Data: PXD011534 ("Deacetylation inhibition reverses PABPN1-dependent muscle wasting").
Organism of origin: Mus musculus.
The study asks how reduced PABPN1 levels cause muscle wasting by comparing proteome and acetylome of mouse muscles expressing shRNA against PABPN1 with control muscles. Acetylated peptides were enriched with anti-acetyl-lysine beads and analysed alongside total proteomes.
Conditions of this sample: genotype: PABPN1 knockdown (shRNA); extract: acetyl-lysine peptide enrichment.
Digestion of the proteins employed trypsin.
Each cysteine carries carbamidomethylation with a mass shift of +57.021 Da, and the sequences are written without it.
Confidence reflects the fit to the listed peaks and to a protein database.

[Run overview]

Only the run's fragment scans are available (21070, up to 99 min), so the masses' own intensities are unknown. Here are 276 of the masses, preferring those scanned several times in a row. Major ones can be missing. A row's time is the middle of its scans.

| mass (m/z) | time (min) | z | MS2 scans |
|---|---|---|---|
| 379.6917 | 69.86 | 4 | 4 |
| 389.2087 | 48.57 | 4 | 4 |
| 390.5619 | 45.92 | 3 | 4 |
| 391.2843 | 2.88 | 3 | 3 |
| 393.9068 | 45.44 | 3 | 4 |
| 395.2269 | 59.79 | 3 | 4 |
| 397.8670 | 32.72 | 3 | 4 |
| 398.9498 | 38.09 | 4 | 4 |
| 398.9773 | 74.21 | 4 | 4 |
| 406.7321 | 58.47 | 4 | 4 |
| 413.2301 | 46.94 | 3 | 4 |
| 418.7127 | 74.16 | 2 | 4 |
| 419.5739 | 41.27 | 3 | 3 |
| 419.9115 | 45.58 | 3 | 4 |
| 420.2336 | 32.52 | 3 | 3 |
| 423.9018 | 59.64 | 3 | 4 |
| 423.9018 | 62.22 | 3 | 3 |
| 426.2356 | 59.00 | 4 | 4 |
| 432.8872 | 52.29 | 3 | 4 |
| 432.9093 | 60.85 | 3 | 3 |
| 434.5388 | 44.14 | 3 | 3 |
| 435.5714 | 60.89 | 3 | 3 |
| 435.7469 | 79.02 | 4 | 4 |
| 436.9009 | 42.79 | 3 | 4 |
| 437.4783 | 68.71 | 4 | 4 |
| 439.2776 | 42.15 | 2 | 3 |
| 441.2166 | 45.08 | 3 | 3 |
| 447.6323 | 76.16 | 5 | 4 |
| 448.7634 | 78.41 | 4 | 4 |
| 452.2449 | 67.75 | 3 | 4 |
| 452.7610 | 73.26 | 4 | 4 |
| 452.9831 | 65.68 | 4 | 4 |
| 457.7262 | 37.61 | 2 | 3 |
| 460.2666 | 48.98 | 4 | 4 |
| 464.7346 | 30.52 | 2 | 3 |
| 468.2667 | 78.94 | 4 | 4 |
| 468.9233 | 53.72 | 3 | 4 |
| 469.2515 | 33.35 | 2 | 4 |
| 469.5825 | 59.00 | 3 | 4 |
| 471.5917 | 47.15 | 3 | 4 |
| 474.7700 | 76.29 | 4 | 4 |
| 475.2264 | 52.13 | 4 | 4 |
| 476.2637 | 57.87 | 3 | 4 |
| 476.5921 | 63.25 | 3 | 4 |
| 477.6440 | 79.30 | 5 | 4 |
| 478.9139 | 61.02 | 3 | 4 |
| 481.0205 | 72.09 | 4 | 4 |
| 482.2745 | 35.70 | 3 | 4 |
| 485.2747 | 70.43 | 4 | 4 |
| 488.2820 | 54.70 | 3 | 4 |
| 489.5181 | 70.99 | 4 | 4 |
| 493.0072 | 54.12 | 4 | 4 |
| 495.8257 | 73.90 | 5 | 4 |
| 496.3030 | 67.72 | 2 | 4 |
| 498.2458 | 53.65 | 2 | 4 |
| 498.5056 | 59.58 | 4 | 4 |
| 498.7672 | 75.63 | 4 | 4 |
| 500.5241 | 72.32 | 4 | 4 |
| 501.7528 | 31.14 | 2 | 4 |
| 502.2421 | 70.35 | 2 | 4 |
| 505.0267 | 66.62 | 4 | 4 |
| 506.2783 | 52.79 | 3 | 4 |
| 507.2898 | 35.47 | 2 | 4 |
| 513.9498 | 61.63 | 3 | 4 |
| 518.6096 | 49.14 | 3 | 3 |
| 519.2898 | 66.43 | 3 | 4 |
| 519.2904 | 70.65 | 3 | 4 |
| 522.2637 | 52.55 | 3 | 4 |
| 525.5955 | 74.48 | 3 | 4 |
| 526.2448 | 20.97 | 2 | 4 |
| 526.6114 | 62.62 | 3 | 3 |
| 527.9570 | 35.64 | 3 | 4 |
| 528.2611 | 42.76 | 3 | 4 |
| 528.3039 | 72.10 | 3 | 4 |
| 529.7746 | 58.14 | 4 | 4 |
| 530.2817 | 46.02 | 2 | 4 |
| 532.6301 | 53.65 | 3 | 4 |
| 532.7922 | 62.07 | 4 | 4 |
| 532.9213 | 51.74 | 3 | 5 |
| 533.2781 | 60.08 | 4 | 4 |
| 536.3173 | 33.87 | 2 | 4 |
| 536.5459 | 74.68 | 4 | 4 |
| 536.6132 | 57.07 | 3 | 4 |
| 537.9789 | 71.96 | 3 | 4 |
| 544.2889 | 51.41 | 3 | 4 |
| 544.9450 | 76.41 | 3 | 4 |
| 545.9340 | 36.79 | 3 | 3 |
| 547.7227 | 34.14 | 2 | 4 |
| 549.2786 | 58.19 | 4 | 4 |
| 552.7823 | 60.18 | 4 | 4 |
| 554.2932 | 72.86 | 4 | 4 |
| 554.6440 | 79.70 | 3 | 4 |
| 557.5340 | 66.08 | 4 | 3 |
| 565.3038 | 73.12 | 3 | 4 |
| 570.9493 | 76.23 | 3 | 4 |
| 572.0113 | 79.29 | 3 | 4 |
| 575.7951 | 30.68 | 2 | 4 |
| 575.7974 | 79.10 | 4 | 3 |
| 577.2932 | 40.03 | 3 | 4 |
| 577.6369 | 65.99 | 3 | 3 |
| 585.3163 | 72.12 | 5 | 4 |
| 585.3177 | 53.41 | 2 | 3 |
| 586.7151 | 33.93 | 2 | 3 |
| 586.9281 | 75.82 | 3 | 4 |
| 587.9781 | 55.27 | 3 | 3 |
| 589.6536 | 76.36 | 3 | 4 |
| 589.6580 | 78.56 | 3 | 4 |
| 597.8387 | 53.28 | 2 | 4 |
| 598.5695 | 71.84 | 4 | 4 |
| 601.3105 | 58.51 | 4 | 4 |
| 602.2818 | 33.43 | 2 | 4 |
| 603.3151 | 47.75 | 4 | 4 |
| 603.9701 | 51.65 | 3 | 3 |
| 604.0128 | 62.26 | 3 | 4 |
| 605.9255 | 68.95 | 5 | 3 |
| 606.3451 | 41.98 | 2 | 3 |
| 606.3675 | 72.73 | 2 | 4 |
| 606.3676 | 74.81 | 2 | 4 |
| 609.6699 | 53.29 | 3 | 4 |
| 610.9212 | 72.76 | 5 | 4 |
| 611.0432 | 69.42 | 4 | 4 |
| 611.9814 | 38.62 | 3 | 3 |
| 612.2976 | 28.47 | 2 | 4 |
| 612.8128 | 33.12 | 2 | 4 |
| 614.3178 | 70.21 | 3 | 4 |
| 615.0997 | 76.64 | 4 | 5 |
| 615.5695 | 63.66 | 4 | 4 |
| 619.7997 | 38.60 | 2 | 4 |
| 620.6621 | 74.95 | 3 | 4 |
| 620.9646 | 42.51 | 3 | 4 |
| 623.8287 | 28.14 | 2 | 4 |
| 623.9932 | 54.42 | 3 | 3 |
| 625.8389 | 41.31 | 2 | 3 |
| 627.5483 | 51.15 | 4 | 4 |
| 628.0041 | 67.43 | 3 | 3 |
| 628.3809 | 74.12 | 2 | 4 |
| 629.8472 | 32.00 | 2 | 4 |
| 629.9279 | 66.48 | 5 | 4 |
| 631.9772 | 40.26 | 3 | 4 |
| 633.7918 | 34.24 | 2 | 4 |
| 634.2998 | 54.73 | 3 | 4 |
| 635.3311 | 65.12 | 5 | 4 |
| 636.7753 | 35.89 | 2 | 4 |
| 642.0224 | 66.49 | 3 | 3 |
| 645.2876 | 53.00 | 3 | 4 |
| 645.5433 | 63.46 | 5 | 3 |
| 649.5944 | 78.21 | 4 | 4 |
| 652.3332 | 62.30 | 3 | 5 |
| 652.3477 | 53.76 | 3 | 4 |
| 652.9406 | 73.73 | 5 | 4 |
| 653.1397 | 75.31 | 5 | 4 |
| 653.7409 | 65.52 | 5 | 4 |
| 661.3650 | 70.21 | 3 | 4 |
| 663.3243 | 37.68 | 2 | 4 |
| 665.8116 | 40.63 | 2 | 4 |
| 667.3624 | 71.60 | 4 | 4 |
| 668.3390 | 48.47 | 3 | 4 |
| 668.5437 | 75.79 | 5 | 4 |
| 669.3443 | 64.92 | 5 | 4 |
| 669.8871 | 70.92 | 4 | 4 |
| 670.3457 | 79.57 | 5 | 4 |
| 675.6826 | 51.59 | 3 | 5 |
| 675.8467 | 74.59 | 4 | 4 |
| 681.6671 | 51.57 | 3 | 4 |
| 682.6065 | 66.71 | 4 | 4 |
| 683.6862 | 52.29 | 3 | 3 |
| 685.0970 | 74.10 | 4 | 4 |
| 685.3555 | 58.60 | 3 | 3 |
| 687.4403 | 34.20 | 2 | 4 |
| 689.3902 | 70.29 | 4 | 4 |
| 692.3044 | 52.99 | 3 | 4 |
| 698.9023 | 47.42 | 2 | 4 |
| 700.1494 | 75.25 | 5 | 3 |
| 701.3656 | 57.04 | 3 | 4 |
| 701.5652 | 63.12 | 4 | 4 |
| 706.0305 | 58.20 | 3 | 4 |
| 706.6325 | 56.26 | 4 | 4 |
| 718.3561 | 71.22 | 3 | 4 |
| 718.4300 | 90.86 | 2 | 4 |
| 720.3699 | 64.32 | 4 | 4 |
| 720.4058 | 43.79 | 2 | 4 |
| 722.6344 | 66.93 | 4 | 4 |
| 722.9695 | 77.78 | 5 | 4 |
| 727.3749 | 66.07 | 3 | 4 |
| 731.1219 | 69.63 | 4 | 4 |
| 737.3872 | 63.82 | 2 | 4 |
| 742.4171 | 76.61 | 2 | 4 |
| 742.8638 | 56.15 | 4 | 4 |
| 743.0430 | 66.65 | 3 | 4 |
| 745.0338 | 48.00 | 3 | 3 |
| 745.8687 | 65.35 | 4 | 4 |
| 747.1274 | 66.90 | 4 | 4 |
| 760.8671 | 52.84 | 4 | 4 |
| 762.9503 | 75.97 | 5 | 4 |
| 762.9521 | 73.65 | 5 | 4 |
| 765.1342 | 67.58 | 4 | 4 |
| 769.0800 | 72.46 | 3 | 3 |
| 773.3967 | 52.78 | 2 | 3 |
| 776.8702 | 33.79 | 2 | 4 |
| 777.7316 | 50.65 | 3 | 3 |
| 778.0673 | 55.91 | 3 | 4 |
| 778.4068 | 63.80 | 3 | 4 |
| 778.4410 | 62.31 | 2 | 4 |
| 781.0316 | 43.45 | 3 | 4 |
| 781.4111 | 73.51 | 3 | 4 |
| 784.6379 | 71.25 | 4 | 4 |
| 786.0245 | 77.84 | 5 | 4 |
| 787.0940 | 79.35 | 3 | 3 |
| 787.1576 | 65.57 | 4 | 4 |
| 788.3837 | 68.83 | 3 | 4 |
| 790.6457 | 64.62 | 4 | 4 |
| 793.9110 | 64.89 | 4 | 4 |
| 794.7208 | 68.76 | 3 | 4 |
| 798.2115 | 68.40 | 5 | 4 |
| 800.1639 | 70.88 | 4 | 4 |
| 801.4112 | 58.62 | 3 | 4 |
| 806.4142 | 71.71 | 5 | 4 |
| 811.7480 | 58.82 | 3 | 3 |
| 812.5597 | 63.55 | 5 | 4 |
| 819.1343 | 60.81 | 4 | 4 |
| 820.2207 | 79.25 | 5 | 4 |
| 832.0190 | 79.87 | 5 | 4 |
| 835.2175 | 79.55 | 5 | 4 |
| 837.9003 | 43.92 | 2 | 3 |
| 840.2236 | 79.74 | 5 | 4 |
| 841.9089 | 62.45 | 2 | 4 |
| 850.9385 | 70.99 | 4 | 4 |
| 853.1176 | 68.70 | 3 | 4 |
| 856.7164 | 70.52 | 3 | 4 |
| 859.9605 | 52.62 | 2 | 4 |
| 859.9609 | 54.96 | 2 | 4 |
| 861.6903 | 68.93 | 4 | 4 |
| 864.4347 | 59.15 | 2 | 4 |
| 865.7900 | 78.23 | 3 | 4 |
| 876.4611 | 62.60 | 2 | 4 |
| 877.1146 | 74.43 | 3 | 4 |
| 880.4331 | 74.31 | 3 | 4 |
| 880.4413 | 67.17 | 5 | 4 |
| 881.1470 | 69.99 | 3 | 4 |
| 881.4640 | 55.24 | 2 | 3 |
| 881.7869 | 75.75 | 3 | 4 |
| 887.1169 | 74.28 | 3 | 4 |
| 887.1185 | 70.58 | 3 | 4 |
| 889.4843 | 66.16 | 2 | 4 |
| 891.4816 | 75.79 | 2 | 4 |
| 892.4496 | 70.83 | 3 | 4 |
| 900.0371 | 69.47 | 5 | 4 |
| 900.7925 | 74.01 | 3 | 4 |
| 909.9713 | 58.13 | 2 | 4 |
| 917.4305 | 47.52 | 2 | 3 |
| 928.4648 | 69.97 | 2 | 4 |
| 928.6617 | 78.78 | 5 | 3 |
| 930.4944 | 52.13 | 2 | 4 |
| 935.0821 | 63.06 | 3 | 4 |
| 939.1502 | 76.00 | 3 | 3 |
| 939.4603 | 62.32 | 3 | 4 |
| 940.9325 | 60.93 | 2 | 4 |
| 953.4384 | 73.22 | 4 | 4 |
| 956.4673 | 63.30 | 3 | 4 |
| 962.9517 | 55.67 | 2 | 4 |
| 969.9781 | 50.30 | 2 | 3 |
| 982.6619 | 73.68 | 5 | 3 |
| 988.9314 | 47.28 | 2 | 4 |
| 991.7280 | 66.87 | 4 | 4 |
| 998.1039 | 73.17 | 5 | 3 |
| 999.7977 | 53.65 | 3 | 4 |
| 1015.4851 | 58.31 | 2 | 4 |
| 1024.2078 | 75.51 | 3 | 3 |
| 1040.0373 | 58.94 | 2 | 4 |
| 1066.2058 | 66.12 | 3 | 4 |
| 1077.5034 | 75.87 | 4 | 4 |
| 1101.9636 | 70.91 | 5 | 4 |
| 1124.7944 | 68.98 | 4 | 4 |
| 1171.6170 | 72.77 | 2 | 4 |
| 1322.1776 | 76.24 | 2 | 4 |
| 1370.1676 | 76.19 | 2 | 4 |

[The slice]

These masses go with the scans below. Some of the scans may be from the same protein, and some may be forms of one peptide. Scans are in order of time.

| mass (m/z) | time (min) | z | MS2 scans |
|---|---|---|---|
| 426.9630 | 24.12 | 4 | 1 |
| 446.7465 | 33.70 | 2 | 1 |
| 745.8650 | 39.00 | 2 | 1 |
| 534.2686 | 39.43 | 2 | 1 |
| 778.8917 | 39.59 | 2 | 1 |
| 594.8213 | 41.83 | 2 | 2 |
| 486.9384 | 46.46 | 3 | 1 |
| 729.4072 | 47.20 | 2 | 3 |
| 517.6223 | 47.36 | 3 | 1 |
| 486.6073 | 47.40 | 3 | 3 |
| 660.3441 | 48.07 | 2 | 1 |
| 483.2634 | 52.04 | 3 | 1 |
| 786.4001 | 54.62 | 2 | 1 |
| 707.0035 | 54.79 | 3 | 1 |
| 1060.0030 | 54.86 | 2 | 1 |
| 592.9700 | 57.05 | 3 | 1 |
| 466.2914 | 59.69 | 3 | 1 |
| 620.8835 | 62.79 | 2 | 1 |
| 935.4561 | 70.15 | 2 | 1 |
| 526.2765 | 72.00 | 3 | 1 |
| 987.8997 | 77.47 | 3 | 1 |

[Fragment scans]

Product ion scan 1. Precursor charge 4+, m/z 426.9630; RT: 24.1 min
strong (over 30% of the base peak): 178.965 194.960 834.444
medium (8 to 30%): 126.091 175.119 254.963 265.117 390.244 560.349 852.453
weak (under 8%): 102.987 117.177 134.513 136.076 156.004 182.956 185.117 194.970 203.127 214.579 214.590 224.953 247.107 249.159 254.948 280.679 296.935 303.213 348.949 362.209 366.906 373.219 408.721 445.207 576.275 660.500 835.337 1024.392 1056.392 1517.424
Assignment: unidentified

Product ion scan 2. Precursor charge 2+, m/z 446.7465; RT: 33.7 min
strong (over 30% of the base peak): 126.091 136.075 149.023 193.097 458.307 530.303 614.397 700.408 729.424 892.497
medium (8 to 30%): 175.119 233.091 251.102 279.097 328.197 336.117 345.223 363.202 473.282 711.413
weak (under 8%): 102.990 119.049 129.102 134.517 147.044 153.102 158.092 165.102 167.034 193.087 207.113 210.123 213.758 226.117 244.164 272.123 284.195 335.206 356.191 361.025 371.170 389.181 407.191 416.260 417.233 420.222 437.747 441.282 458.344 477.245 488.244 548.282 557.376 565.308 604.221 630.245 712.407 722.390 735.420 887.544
Assignment: YDGVIK[Acetyl]R
Posterior probability: 99%
Source protein: Lipoamide acyltransferase component of branched-chain alpha-keto acid dehydrogenase complex, mitochondrial (Dbt, P53395)
Matched peaks:
y1	175.119
y2	345.223
y3	458.307
y4	557.376
y5	614.397
y6	729.424
b2	279.097
b3	336.117
y1-NH3	158.092
y2-NH3	328.197
y3-NH3	441.282
y6-H2O	711.413
a2	251.102
internal DGV	272.123
internal IK[Acetyl]	284.195
imm K(ac)-NH3	126.091
imm Y	136.075

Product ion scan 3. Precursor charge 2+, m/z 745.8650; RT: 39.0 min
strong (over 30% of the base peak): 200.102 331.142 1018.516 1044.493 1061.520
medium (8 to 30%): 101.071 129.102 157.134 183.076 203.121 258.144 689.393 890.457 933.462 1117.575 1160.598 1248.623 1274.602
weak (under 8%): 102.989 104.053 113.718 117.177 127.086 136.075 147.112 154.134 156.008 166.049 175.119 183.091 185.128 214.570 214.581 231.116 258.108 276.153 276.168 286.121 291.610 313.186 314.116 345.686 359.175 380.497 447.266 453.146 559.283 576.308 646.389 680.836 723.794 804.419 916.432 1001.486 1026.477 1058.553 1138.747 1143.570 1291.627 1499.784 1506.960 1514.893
Assignment: AQMVQEDLEK[Carbamyl]TR
Posterior probability: 90%
Source protein: Moesin (Msn, P26041)
Matched peaks:
y1	175.119
y2	276.168
y3	447.266
y4	576.308
y5	689.393
y6	804.419
y7	933.462
y8	1061.520
y9	1160.598
y10	1291.627
b2	200.102
b3	331.142
y4-NH3	559.283
y7-NH3	916.432
y8-NH3	1044.493
y9-NH3	1143.570
y10-NH3	1274.602
b2-NH3	183.076
b3-NH3	314.116
internal MV-CO	203.121
internal MV	231.116
internal QE	258.108
internal QMV	359.175
imm Q	101.071
imm M	104.053

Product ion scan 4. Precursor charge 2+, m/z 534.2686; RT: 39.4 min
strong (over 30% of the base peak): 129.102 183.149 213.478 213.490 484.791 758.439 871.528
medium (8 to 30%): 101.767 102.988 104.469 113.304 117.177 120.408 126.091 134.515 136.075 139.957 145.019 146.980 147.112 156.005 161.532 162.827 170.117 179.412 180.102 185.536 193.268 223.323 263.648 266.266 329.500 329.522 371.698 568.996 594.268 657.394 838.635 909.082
Assignment: no confident match

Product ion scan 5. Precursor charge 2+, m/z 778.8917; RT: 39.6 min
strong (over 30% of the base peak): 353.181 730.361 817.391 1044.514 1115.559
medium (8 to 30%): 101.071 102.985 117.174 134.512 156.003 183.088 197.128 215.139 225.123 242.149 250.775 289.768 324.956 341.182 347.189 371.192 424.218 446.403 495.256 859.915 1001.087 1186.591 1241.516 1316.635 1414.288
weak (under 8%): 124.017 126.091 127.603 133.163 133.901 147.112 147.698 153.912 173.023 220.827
Assignment: ELQAAGK[Acetyl]SPEDLEK
Posterior probability: 90%
Source protein: Glucose-6-phosphate isomerase (Gpi, P06745)
Matched peaks:
y1	147.112
y6	730.361
y7	817.391
y9	1044.514
y10	1115.559
y11	1186.591
b3	371.192
b2-H2O	225.123
b3-H2O	353.181
b4-H2O	424.218
b5-H2O	495.256
a2	215.139
internal LQ	242.149
imm Q	101.071
imm K(ac)-NH3	126.091

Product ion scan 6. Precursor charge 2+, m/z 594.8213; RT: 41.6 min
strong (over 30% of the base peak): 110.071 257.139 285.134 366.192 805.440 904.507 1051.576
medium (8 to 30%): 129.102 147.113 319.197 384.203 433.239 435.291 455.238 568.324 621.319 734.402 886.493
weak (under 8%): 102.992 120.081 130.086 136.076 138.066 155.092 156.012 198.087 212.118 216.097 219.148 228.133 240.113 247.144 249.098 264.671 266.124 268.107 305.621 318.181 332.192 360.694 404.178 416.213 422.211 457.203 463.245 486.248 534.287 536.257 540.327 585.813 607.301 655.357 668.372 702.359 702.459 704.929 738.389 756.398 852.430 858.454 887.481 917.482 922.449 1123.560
Assignment: HFVALSTNTAK
Posterior probability: 99%
Source protein: Glucose-6-phosphate isomerase (Gpi, P06745)
Matched peaks:
y1	147.113
y3	319.197
y4	433.239
y5	534.287
y6	621.319
y7	734.402
y8	805.440
y9	904.507
y10	1051.576
b2	285.134
b3	384.203
b4	455.238
b5	568.324
b6	655.357
b7	756.398
b9++	486.248
y1-H2O	129.102
y1-NH3	130.086
y4-NH3	416.213
y9-H2O	886.493
y9-NH3	887.481
b3-H2O	366.192
b7-H2O	738.389
b8-H2O	852.430
a2	257.139
a5	540.327
prec-H2O++	585.813
internal TN-H2O	198.087
internal TN	216.097
internal FV-CO	219.148
internal FV	247.144
internal FVA	318.181
internal STNT	404.178
imm H	110.071
imm F	120.081

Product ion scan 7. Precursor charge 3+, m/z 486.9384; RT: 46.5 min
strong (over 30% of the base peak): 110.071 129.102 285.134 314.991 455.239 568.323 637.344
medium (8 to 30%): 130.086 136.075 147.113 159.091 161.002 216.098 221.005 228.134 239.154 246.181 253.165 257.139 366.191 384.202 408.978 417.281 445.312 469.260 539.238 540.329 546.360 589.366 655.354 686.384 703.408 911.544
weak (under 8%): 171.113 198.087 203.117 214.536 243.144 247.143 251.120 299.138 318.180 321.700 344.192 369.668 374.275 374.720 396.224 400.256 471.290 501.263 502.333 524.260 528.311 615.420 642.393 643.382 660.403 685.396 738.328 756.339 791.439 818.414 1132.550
Relative to scan 6, the neutral mass is about 270.17 Da heavier. Recurring here: that scan's b2, b3, b4, b5, b6 and y1. Shifted by that mass: scan 6's y3 to 589.366 (y5 here), y4 to 703.408 (y6 here).
Assignment: HFVALSTNTAK[Carbamyl]VK
Posterior probability: 90%
Source protein: Glucose-6-phosphate isomerase (Gpi, P06745)
Matched peaks:
y1	147.113
y2	246.181
y3	417.281
y5	589.366
y6	703.408
b2	285.134
b3	384.202
b4	455.239
b5	568.323
b6	655.354
y1-H2O	129.102
y1-NH3	130.086
y3-NH3	400.256
y4-NH3	471.290
y6-H2O	685.396
y6-NH3	686.384
b3-H2O	366.191
b6-H2O	637.344
a2	257.139
a5	540.329
internal VA	171.113
internal TN-H2O	198.087
internal TN	216.098
internal AK[Carbamyl]	243.144
internal FV	247.143
internal FVA	318.180
internal TAK[Carbamyl]	344.192
imm H	110.071

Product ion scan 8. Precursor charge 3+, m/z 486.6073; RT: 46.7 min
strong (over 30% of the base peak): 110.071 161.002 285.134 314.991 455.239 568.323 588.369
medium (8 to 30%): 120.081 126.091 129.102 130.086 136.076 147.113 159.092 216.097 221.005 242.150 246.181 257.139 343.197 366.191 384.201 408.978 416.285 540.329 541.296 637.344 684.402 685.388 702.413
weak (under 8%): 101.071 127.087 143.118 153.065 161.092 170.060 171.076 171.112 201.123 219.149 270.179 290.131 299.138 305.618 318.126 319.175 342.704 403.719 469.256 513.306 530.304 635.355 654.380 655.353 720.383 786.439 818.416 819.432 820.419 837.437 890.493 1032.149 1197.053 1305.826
Against scan 7, the neutral mass is about 0.99 Da lighter. Shared peaks include scan 7's b2, b3, b4, b5, b6, y1 and y2. Moved by the same mass: scan 7's y3 to 416.285, y5 to 588.369, y6 to 702.413.
Assignment: HFVALSTNTAK[Acetyl]VK
Posterior probability: 99%
Source protein: Glucose-6-phosphate isomerase (Gpi, P06745)
Matched peaks:
y1	147.113
y2	246.181
y3	416.285
y5	588.369
y6	702.413
y8	890.493
b2	285.134
b3	384.201
b4	455.239
b5	568.323
b6	655.353
y1-H2O	129.102
y1-NH3	130.086
y6-H2O	684.402
y6-NH3	685.388
y6-H2O++	342.704
y6-NH3++	343.197
y7-NH3	786.439
b3-H2O	366.191
b6-H2O	637.344
b6-H2O++	319.175
a2	257.139
a5	540.329
internal VA	171.112
internal LS	201.123
internal TN	216.097
internal AK[Acetyl]	242.150
internal K[Acetyl]V	270.179
imm H	110.071
imm F	120.081
imm K(ac)-NH3	126.091
imm K(ac)	143.118

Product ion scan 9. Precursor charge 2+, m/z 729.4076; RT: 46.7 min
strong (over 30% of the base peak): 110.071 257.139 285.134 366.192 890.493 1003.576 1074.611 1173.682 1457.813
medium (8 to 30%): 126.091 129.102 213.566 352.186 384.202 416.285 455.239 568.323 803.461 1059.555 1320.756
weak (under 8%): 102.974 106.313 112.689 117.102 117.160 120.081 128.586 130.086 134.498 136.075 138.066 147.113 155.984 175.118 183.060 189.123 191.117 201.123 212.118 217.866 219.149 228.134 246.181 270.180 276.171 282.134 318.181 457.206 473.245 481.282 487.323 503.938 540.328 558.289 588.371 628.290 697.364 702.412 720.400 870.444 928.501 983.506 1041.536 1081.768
The same neutral mass as scan 8, in a different charge state and at about the same time. Recurring here: scan 8's b4, b5, y1, y2, y3, y5, y6 and y8.
Assignment: HFVALSTNTAK[Acetyl]VK
Posterior probability: 99%
Source protein: Glucose-6-phosphate isomerase (Gpi, P06745)
Matched peaks:
y1	147.113
y2	246.181
y3	416.285
y4	487.323
y5	588.371
y6	702.412
y7	803.461
y8	890.493
y9	1003.576
y10	1074.611
y11	1173.682
y12	1320.756
b2	285.134
b3	384.202
b4	455.239
b5	568.323
b8	870.444
y1-H2O	129.102
y1-NH3	130.086
b3-H2O	366.192
a2	257.139
a5	540.328
prec-H2O++	720.400
prec	1457.813
internal LS	201.123
internal K[Acetyl]V	270.180
internal FVA	318.181
imm H	110.071
imm F	120.081
imm K(ac)-NH3	126.091

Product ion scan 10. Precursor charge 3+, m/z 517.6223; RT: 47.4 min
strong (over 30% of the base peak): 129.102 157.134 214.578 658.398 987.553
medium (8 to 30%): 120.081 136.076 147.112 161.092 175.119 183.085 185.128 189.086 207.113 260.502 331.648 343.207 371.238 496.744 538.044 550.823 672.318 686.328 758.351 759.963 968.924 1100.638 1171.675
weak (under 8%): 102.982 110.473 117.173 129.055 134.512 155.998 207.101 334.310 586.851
Assignment: unassigned

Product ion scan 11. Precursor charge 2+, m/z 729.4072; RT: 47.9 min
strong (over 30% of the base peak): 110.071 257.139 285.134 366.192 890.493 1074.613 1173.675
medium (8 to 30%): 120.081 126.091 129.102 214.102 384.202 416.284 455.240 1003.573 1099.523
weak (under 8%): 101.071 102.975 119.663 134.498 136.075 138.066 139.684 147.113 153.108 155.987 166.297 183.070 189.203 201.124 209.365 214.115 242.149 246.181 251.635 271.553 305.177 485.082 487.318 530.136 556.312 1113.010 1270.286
Same neutral mass as scan 8, at another charge. Recurring here: that scan's b2, b3, b4, y1, y2, y3 and y8.
Assignment: HFVALSTNTAK[Acetyl]VK
Posterior probability: 99%
Source protein: Glucose-6-phosphate isomerase (Gpi, P06745)
Matched peaks:
y1	147.113
y2	246.181
y3	416.284
y4	487.318
y8	890.493
y9	1003.573
y10	1074.613
y11	1173.675
b2	285.134
b3	384.202
b4	455.240
y1-H2O	129.102
b3-H2O	366.192
a2	257.139
internal LS	201.124
internal AK[Acetyl]	242.149
imm H	110.071
imm F	120.081
imm K(ac)-NH3	126.091

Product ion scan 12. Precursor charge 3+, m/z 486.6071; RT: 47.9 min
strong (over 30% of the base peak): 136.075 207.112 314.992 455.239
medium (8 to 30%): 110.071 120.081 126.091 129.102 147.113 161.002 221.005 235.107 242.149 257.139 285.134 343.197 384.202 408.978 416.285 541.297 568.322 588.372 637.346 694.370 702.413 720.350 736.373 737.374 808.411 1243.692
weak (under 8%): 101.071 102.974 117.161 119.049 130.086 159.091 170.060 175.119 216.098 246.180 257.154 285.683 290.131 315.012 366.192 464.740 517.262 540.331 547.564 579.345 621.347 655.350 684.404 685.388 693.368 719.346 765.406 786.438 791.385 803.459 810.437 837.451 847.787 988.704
The same neutral mass as scan 11, in a different charge state and at about the same time. Recurring here: that scan's b2, b3, b4, y1, y2 and y3.
Assignment: HFVALSTNTAK[Acetyl]VK
Posterior probability: 99%
Source protein: Glucose-6-phosphate isomerase (Gpi, P06745)
Matched peaks:
y1	147.113
y2	246.180
y3	416.285
y5	588.372
y6	702.413
y7	803.459
b2	285.134
b3	384.202
b4	455.239
b5	568.322
b6	655.350
y1-H2O	129.102
y1-NH3	130.086
y5-H2O++	285.683
y6-H2O	684.404
y6-NH3	685.388
y6-NH3++	343.197
y7-NH3	786.438
b3-H2O	366.192
b6-H2O	637.346
a2	257.139
a5	540.331
imm H	110.071
imm F	120.081
imm K(ac)-NH3	126.091

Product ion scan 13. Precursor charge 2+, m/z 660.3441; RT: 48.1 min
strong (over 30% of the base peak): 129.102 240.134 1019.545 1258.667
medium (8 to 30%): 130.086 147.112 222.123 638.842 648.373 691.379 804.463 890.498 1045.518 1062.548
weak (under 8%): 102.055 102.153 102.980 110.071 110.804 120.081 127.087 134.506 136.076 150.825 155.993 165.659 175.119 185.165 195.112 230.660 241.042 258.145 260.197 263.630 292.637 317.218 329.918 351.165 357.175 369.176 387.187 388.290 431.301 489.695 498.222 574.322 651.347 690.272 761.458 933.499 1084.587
Assignment: EKEELMEK[Carbamyl]LK
Posterior probability: 80%
Source protein: Moesin (Msn, P26041), if the peptide is right
Matched peaks:
y1	147.112
y2	260.197
y3	431.301
y5	691.379
y6	804.463
y7	933.499
y8	1062.548
b2	258.145
b3	387.187
y1-H2O	129.102
y1-NH3	130.086
y8-NH3	1045.518
b2-H2O	240.134
b3-H2O	369.176
b4-H2O	498.222
a1	102.055
prec-H2O++	651.347

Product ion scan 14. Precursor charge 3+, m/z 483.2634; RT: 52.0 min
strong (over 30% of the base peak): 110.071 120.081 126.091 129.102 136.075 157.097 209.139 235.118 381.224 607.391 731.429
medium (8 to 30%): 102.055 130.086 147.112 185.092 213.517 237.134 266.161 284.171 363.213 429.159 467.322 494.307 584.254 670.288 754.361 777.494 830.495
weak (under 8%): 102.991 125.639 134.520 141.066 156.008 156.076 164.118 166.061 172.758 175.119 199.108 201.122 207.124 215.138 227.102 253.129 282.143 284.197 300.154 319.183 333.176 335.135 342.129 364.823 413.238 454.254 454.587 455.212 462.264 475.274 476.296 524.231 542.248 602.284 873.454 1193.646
Assignment: SPEDLEK[Acetyl]LLPHK
Posterior probability: 99%
Source protein: Glucose-6-phosphate isomerase (Gpi, P06745)
Matched peaks:
y1	147.112
y2	284.171
y3	381.224
y4	494.307
y5	607.391
y6	777.494
y11+++	454.254
b2	185.092
b4	429.159
b5	542.248
y1-H2O	129.102
y1-NH3	130.086
y2-H2O	266.161
y3-H2O	363.213
y4-H2O	476.296
b5-H2O	524.231
a2	157.097
internal PED	342.129
internal LEK[Acetyl]	413.238
internal PEDL	455.212
internal PEDLE	584.254
internal PEDLEK[Acetyl]	754.361
imm E	102.055
imm H	110.071
imm K(ac)-NH3	126.091

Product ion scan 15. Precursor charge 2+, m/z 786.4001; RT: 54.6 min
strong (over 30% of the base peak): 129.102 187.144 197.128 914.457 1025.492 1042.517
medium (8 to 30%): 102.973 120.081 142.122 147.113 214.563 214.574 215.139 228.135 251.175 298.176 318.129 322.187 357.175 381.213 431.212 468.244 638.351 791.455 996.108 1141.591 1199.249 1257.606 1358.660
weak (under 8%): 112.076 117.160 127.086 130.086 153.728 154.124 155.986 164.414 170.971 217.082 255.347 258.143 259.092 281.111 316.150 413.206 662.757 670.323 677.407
Assignment: LTTDVQEFK[Acetyl]SSFK
Posterior probability: 99%
Source protein: Mitochondrial potassium channel ATP-binding subunit (Abcb8, Q9CXJ4)
Matched peaks:
y1	147.113
y3	381.213
y4	468.244
y5	638.351
y7	914.457
y8	1042.517
y9	1141.591
b2	215.139
b4	431.212
y1-H2O	129.102
y1-NH3	130.086
y8-NH3	1025.492
y11-H2O++	670.323
b2-H2O	197.128
b3-H2O	298.176
b4-H2O	413.206
a2	187.144
internal TD	217.082
internal VQ	228.135
internal K[Acetyl]S	258.143
internal TDV	316.150
internal TTD	318.129
internal VQE	357.175
imm F	120.081

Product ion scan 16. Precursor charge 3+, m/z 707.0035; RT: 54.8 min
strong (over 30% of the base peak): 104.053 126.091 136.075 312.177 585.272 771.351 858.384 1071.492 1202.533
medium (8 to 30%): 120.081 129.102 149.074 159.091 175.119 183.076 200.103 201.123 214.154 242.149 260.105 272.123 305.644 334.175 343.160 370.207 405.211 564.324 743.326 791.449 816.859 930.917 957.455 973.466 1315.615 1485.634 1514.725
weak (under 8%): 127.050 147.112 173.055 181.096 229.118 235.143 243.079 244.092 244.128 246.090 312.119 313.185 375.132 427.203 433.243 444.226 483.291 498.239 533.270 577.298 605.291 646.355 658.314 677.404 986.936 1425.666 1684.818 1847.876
Assignment: GDVYK[Acetyl]AQIMNVSWSADHR
Posterior probability: 99%
Source protein: Lipoamide acyltransferase component of branched-chain alpha-keto acid dehydrogenase complex, mitochondrial (Dbt, P53395)
Matched peaks:
y1	175.119
y2	312.177
y3	427.203
y4	498.239
y5	585.272
y6	771.351
y7	858.384
y8	957.455
y9	1071.492
y10	1202.533
y11	1315.615
y11++	658.314
y13	1514.725
y14	1684.818
y15	1847.876
b2	173.055
b3	272.123
b5	605.291
y12-H2O	1425.666
a3	244.128
a5	577.298
internal AQ	200.103
internal K[Acetyl]A-CO	214.154
internal K[Acetyl]A	242.149
internal MN	246.090
internal AQI	313.185
internal YK[Acetyl]	334.175
internal K[Acetyl]AQ	370.207
internal YK[Acetyl]A	405.211
internal VYK[Acetyl]	433.243
internal AQIM	444.226
internal K[Acetyl]AQI	483.291
internal YK[Acetyl]AQ	533.270
imm M	104.053
imm K(ac)-NH3	126.091
imm Y	136.075
imm W	159.091

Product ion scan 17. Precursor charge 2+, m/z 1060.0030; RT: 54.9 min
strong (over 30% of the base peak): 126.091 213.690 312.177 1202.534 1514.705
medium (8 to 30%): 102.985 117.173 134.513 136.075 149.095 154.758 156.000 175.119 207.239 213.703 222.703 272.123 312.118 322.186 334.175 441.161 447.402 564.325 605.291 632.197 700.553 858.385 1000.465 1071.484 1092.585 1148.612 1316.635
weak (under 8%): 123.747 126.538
Same neutral mass as scan 16, at another charge and at about the same time. The peaks in common include scan 16's b3, b5, y1, y2, y7, y9, y10 and y13.
Assignment: GDVYK[Acetyl]AQIMNVSWSADHR
Posterior probability: 90%
Source protein: Lipoamide acyltransferase component of branched-chain alpha-keto acid dehydrogenase complex, mitochondrial (Dbt, P53395)
Matched peaks:
y1	175.119
y2	312.177
y7	858.385
y9	1071.484
y10	1202.534
y13	1514.705
b3	272.123
b5	605.291
internal YK[Acetyl]	334.175
imm K(ac)-NH3	126.091
imm Y	136.075

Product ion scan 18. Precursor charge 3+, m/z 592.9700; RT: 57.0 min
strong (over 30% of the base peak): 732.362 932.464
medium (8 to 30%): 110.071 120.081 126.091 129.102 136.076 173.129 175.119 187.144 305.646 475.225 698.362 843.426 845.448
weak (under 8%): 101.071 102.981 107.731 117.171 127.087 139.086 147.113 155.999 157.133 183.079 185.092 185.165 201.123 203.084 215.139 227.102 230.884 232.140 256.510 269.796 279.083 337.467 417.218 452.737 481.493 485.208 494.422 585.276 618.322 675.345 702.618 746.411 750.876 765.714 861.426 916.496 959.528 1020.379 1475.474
Assignment: IGHGYK[Acetyl]YAIGSLNEGR
Posterior probability: 98%
Source protein: Short/branched chain specific acyl-CoA dehydrogenase, mitochondrial (Acadsb, Q9DBL1)
Matched peaks:
y1	175.119
y2	232.140
y4	475.225
y6	675.345
y7	732.362
y8	845.448
b6	698.362
b7	861.426
b8	932.464
internal SL-CO	173.129
internal SL	201.123
imm H	110.071
imm K(ac)-NH3	126.091
imm Y	136.076

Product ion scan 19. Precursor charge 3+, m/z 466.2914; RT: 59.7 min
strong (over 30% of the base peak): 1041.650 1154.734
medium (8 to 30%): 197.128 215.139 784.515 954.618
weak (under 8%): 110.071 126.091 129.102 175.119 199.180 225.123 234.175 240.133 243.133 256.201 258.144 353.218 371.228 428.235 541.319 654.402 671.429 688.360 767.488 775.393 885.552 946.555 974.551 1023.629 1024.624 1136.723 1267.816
Assignment: ELISK[Acetyl]ILLNRR
Posterior probability: 99%
Source protein: Alpha-1-antitrypsin 1-2 (Serpina1b, P22599)
Matched peaks:
y1	175.119
y5	671.429
y6	784.515
y7	954.618
y8	1041.650
y9	1154.734
y10	1267.816
b2	243.133
y3-NH3	428.235
y4-NH3	541.319
y5-NH3	654.402
y6-NH3	767.488
y8-NH3	1024.624
y9-H2O	1136.723
b2-H2O	225.123
a2	215.139
internal SK[Acetyl]-H2O	240.133
internal SK[Acetyl]	258.144
internal ISK[Acetyl]-H2O	353.218
internal ISK[Acetyl]	371.228
imm K(ac)-NH3	126.091

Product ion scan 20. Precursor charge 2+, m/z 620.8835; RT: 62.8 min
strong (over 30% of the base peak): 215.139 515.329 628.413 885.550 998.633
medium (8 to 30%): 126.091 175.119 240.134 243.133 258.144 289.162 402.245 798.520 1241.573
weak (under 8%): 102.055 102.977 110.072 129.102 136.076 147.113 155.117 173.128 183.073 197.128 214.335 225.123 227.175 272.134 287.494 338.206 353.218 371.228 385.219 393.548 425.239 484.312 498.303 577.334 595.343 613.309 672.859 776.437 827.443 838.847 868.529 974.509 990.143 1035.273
Relative to scan 19, the neutral mass is about 156.10 Da lighter. The peaks in common include that scan's b2 and y1. Shifted by that mass: that scan's y5 to 515.329 (y4 here), y6 to 628.413 (y5 here), y7 to 798.520 (y6 here), y8 to 885.550 (y7 here), y9 to 998.633 (y8 here).
Assignment: ELISK[Acetyl]ILLNR
Posterior probability: 99%
Source protein: Alpha-1-antitrypsin 1-2 (Serpina1b, P22599)
Matched peaks:
y1	175.119
y2	289.162
y3	402.245
y4	515.329
y5	628.413
y6	798.520
y7	885.550
y8	998.633
b2	243.133
y2-NH3	272.134
y3-NH3	385.219
y4-NH3	498.303
y7-NH3	868.529
b2-H2O	225.123
b3-H2O	338.206
b4-H2O	425.239
b5-H2O	595.343
a1	102.055
a2	215.139
internal LI	227.175
internal SK[Acetyl]-H2O	240.134
internal SK[Acetyl]	258.144
internal ISK[Acetyl]-H2O	353.218
internal ISK[Acetyl]	371.228
internal LISK[Acetyl]	484.312
imm K(ac)-NH3	126.091

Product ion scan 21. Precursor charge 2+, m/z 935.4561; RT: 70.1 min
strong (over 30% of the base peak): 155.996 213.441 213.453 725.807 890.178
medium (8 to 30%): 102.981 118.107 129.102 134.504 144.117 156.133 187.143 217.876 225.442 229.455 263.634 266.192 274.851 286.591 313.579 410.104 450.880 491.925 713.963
Assignment: no reliable match

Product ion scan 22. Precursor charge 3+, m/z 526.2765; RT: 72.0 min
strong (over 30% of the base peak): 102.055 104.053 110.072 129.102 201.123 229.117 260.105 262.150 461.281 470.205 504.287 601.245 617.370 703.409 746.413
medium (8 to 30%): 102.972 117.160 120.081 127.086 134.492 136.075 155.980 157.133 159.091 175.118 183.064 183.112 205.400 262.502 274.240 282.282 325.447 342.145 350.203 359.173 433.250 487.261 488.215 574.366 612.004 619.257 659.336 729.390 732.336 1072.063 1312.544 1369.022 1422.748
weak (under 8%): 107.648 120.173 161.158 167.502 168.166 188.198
Assignment: EVMQMLVELAK[Carbamyl]SR
Posterior probability: 90%
Source protein: Glucose-6-phosphate isomerase (Gpi, P06745)
Matched peaks:
y1	175.118
y2	262.150
y3	433.250
y4	504.287
y5	617.370
y6	746.413
b2	229.117
b4	488.215
b5	619.257
b6	732.336
y4-NH3	487.261
y6-NH3	729.390
b3-H2O	342.145
b4-H2O	470.205
b5-H2O	601.245
a1	102.055
a2	201.123
internal MQ	260.105
internal VMQ	359.173
imm M	104.053

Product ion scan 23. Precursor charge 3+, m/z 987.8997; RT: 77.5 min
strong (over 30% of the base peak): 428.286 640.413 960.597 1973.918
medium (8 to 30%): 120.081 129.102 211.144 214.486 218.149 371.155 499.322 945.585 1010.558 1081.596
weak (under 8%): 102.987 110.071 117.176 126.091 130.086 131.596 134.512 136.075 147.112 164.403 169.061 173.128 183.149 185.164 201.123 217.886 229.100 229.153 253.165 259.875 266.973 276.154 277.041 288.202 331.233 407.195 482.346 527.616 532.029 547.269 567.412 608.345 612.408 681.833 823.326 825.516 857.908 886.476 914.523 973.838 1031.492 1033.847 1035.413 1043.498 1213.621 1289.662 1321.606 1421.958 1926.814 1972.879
Assignment: unassigned

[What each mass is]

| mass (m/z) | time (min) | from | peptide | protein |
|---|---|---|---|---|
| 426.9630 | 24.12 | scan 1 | unknown | - |
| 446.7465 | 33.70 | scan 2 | YDGVIK[Acetyl]R | Dbt |
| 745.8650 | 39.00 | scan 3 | AQMVQEDLEK[Carbamyl]TR | Msn |
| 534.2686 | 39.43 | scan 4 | unknown | - |
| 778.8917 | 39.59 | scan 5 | ELQAAGK[Acetyl]SPEDLEK | Gpi |
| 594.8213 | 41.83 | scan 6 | HFVALSTNTAK | Gpi |
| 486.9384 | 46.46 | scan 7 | HFVALSTNTAK[Carbamyl]VK | Gpi |
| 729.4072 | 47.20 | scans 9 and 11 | HFVALSTNTAK[Acetyl]VK | Gpi |
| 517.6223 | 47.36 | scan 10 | unknown | - |
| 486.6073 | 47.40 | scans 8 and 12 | HFVALSTNTAK[Acetyl]VK | Gpi |
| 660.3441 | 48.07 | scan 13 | EKEELMEK[Carbamyl]LK (uncertain) | Msn, if the peptide is right |
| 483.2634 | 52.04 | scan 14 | SPEDLEK[Acetyl]LLPHK | Gpi |
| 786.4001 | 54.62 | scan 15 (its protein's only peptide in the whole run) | LTTDVQEFK[Acetyl]SSFK | Abcb8 (rests on one peptide) |
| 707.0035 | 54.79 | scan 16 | GDVYK[Acetyl]AQIMNVSWSADHR | Dbt |
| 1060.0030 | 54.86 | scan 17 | GDVYK[Acetyl]AQIMNVSWSADHR | Dbt |
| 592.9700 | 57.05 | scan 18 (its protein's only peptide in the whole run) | IGHGYK[Acetyl]YAIGSLNEGR | Acadsb (rests on one peptide) |
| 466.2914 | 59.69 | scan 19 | ELISK[Acetyl]ILLNRR | Serpina1b |
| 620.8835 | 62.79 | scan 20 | ELISK[Acetyl]ILLNR | Serpina1b |
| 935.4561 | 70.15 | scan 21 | unknown | - |
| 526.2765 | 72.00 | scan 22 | EVMQMLVELAK[Carbamyl]SR | Gpi |
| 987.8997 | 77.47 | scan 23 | unknown | - |

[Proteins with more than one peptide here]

- Scans 2, 16 and 17: 2 peptides of Lipoamide acyltransferase component of branched-chain alpha-keto acid dehydrogenase complex, mitochondrial (Dbt, P53395). These scans cover residues 114-120 and 436-453 of its 482 residues.
- Scans 5, 6, 7, 8, 9, 11, 12, 14 and 22: 5 peptides of Glucose-6-phosphate isomerase (Gpi, P06745). These scans cover residues 63-75, 242-254 and 448-466 of its 558 residues.
- Scans 19 and 20: 2 peptides of Alpha-1-antitrypsin 1-2 (Serpina1b, P22599). These scans cover residues 288-298 of its 413 residues.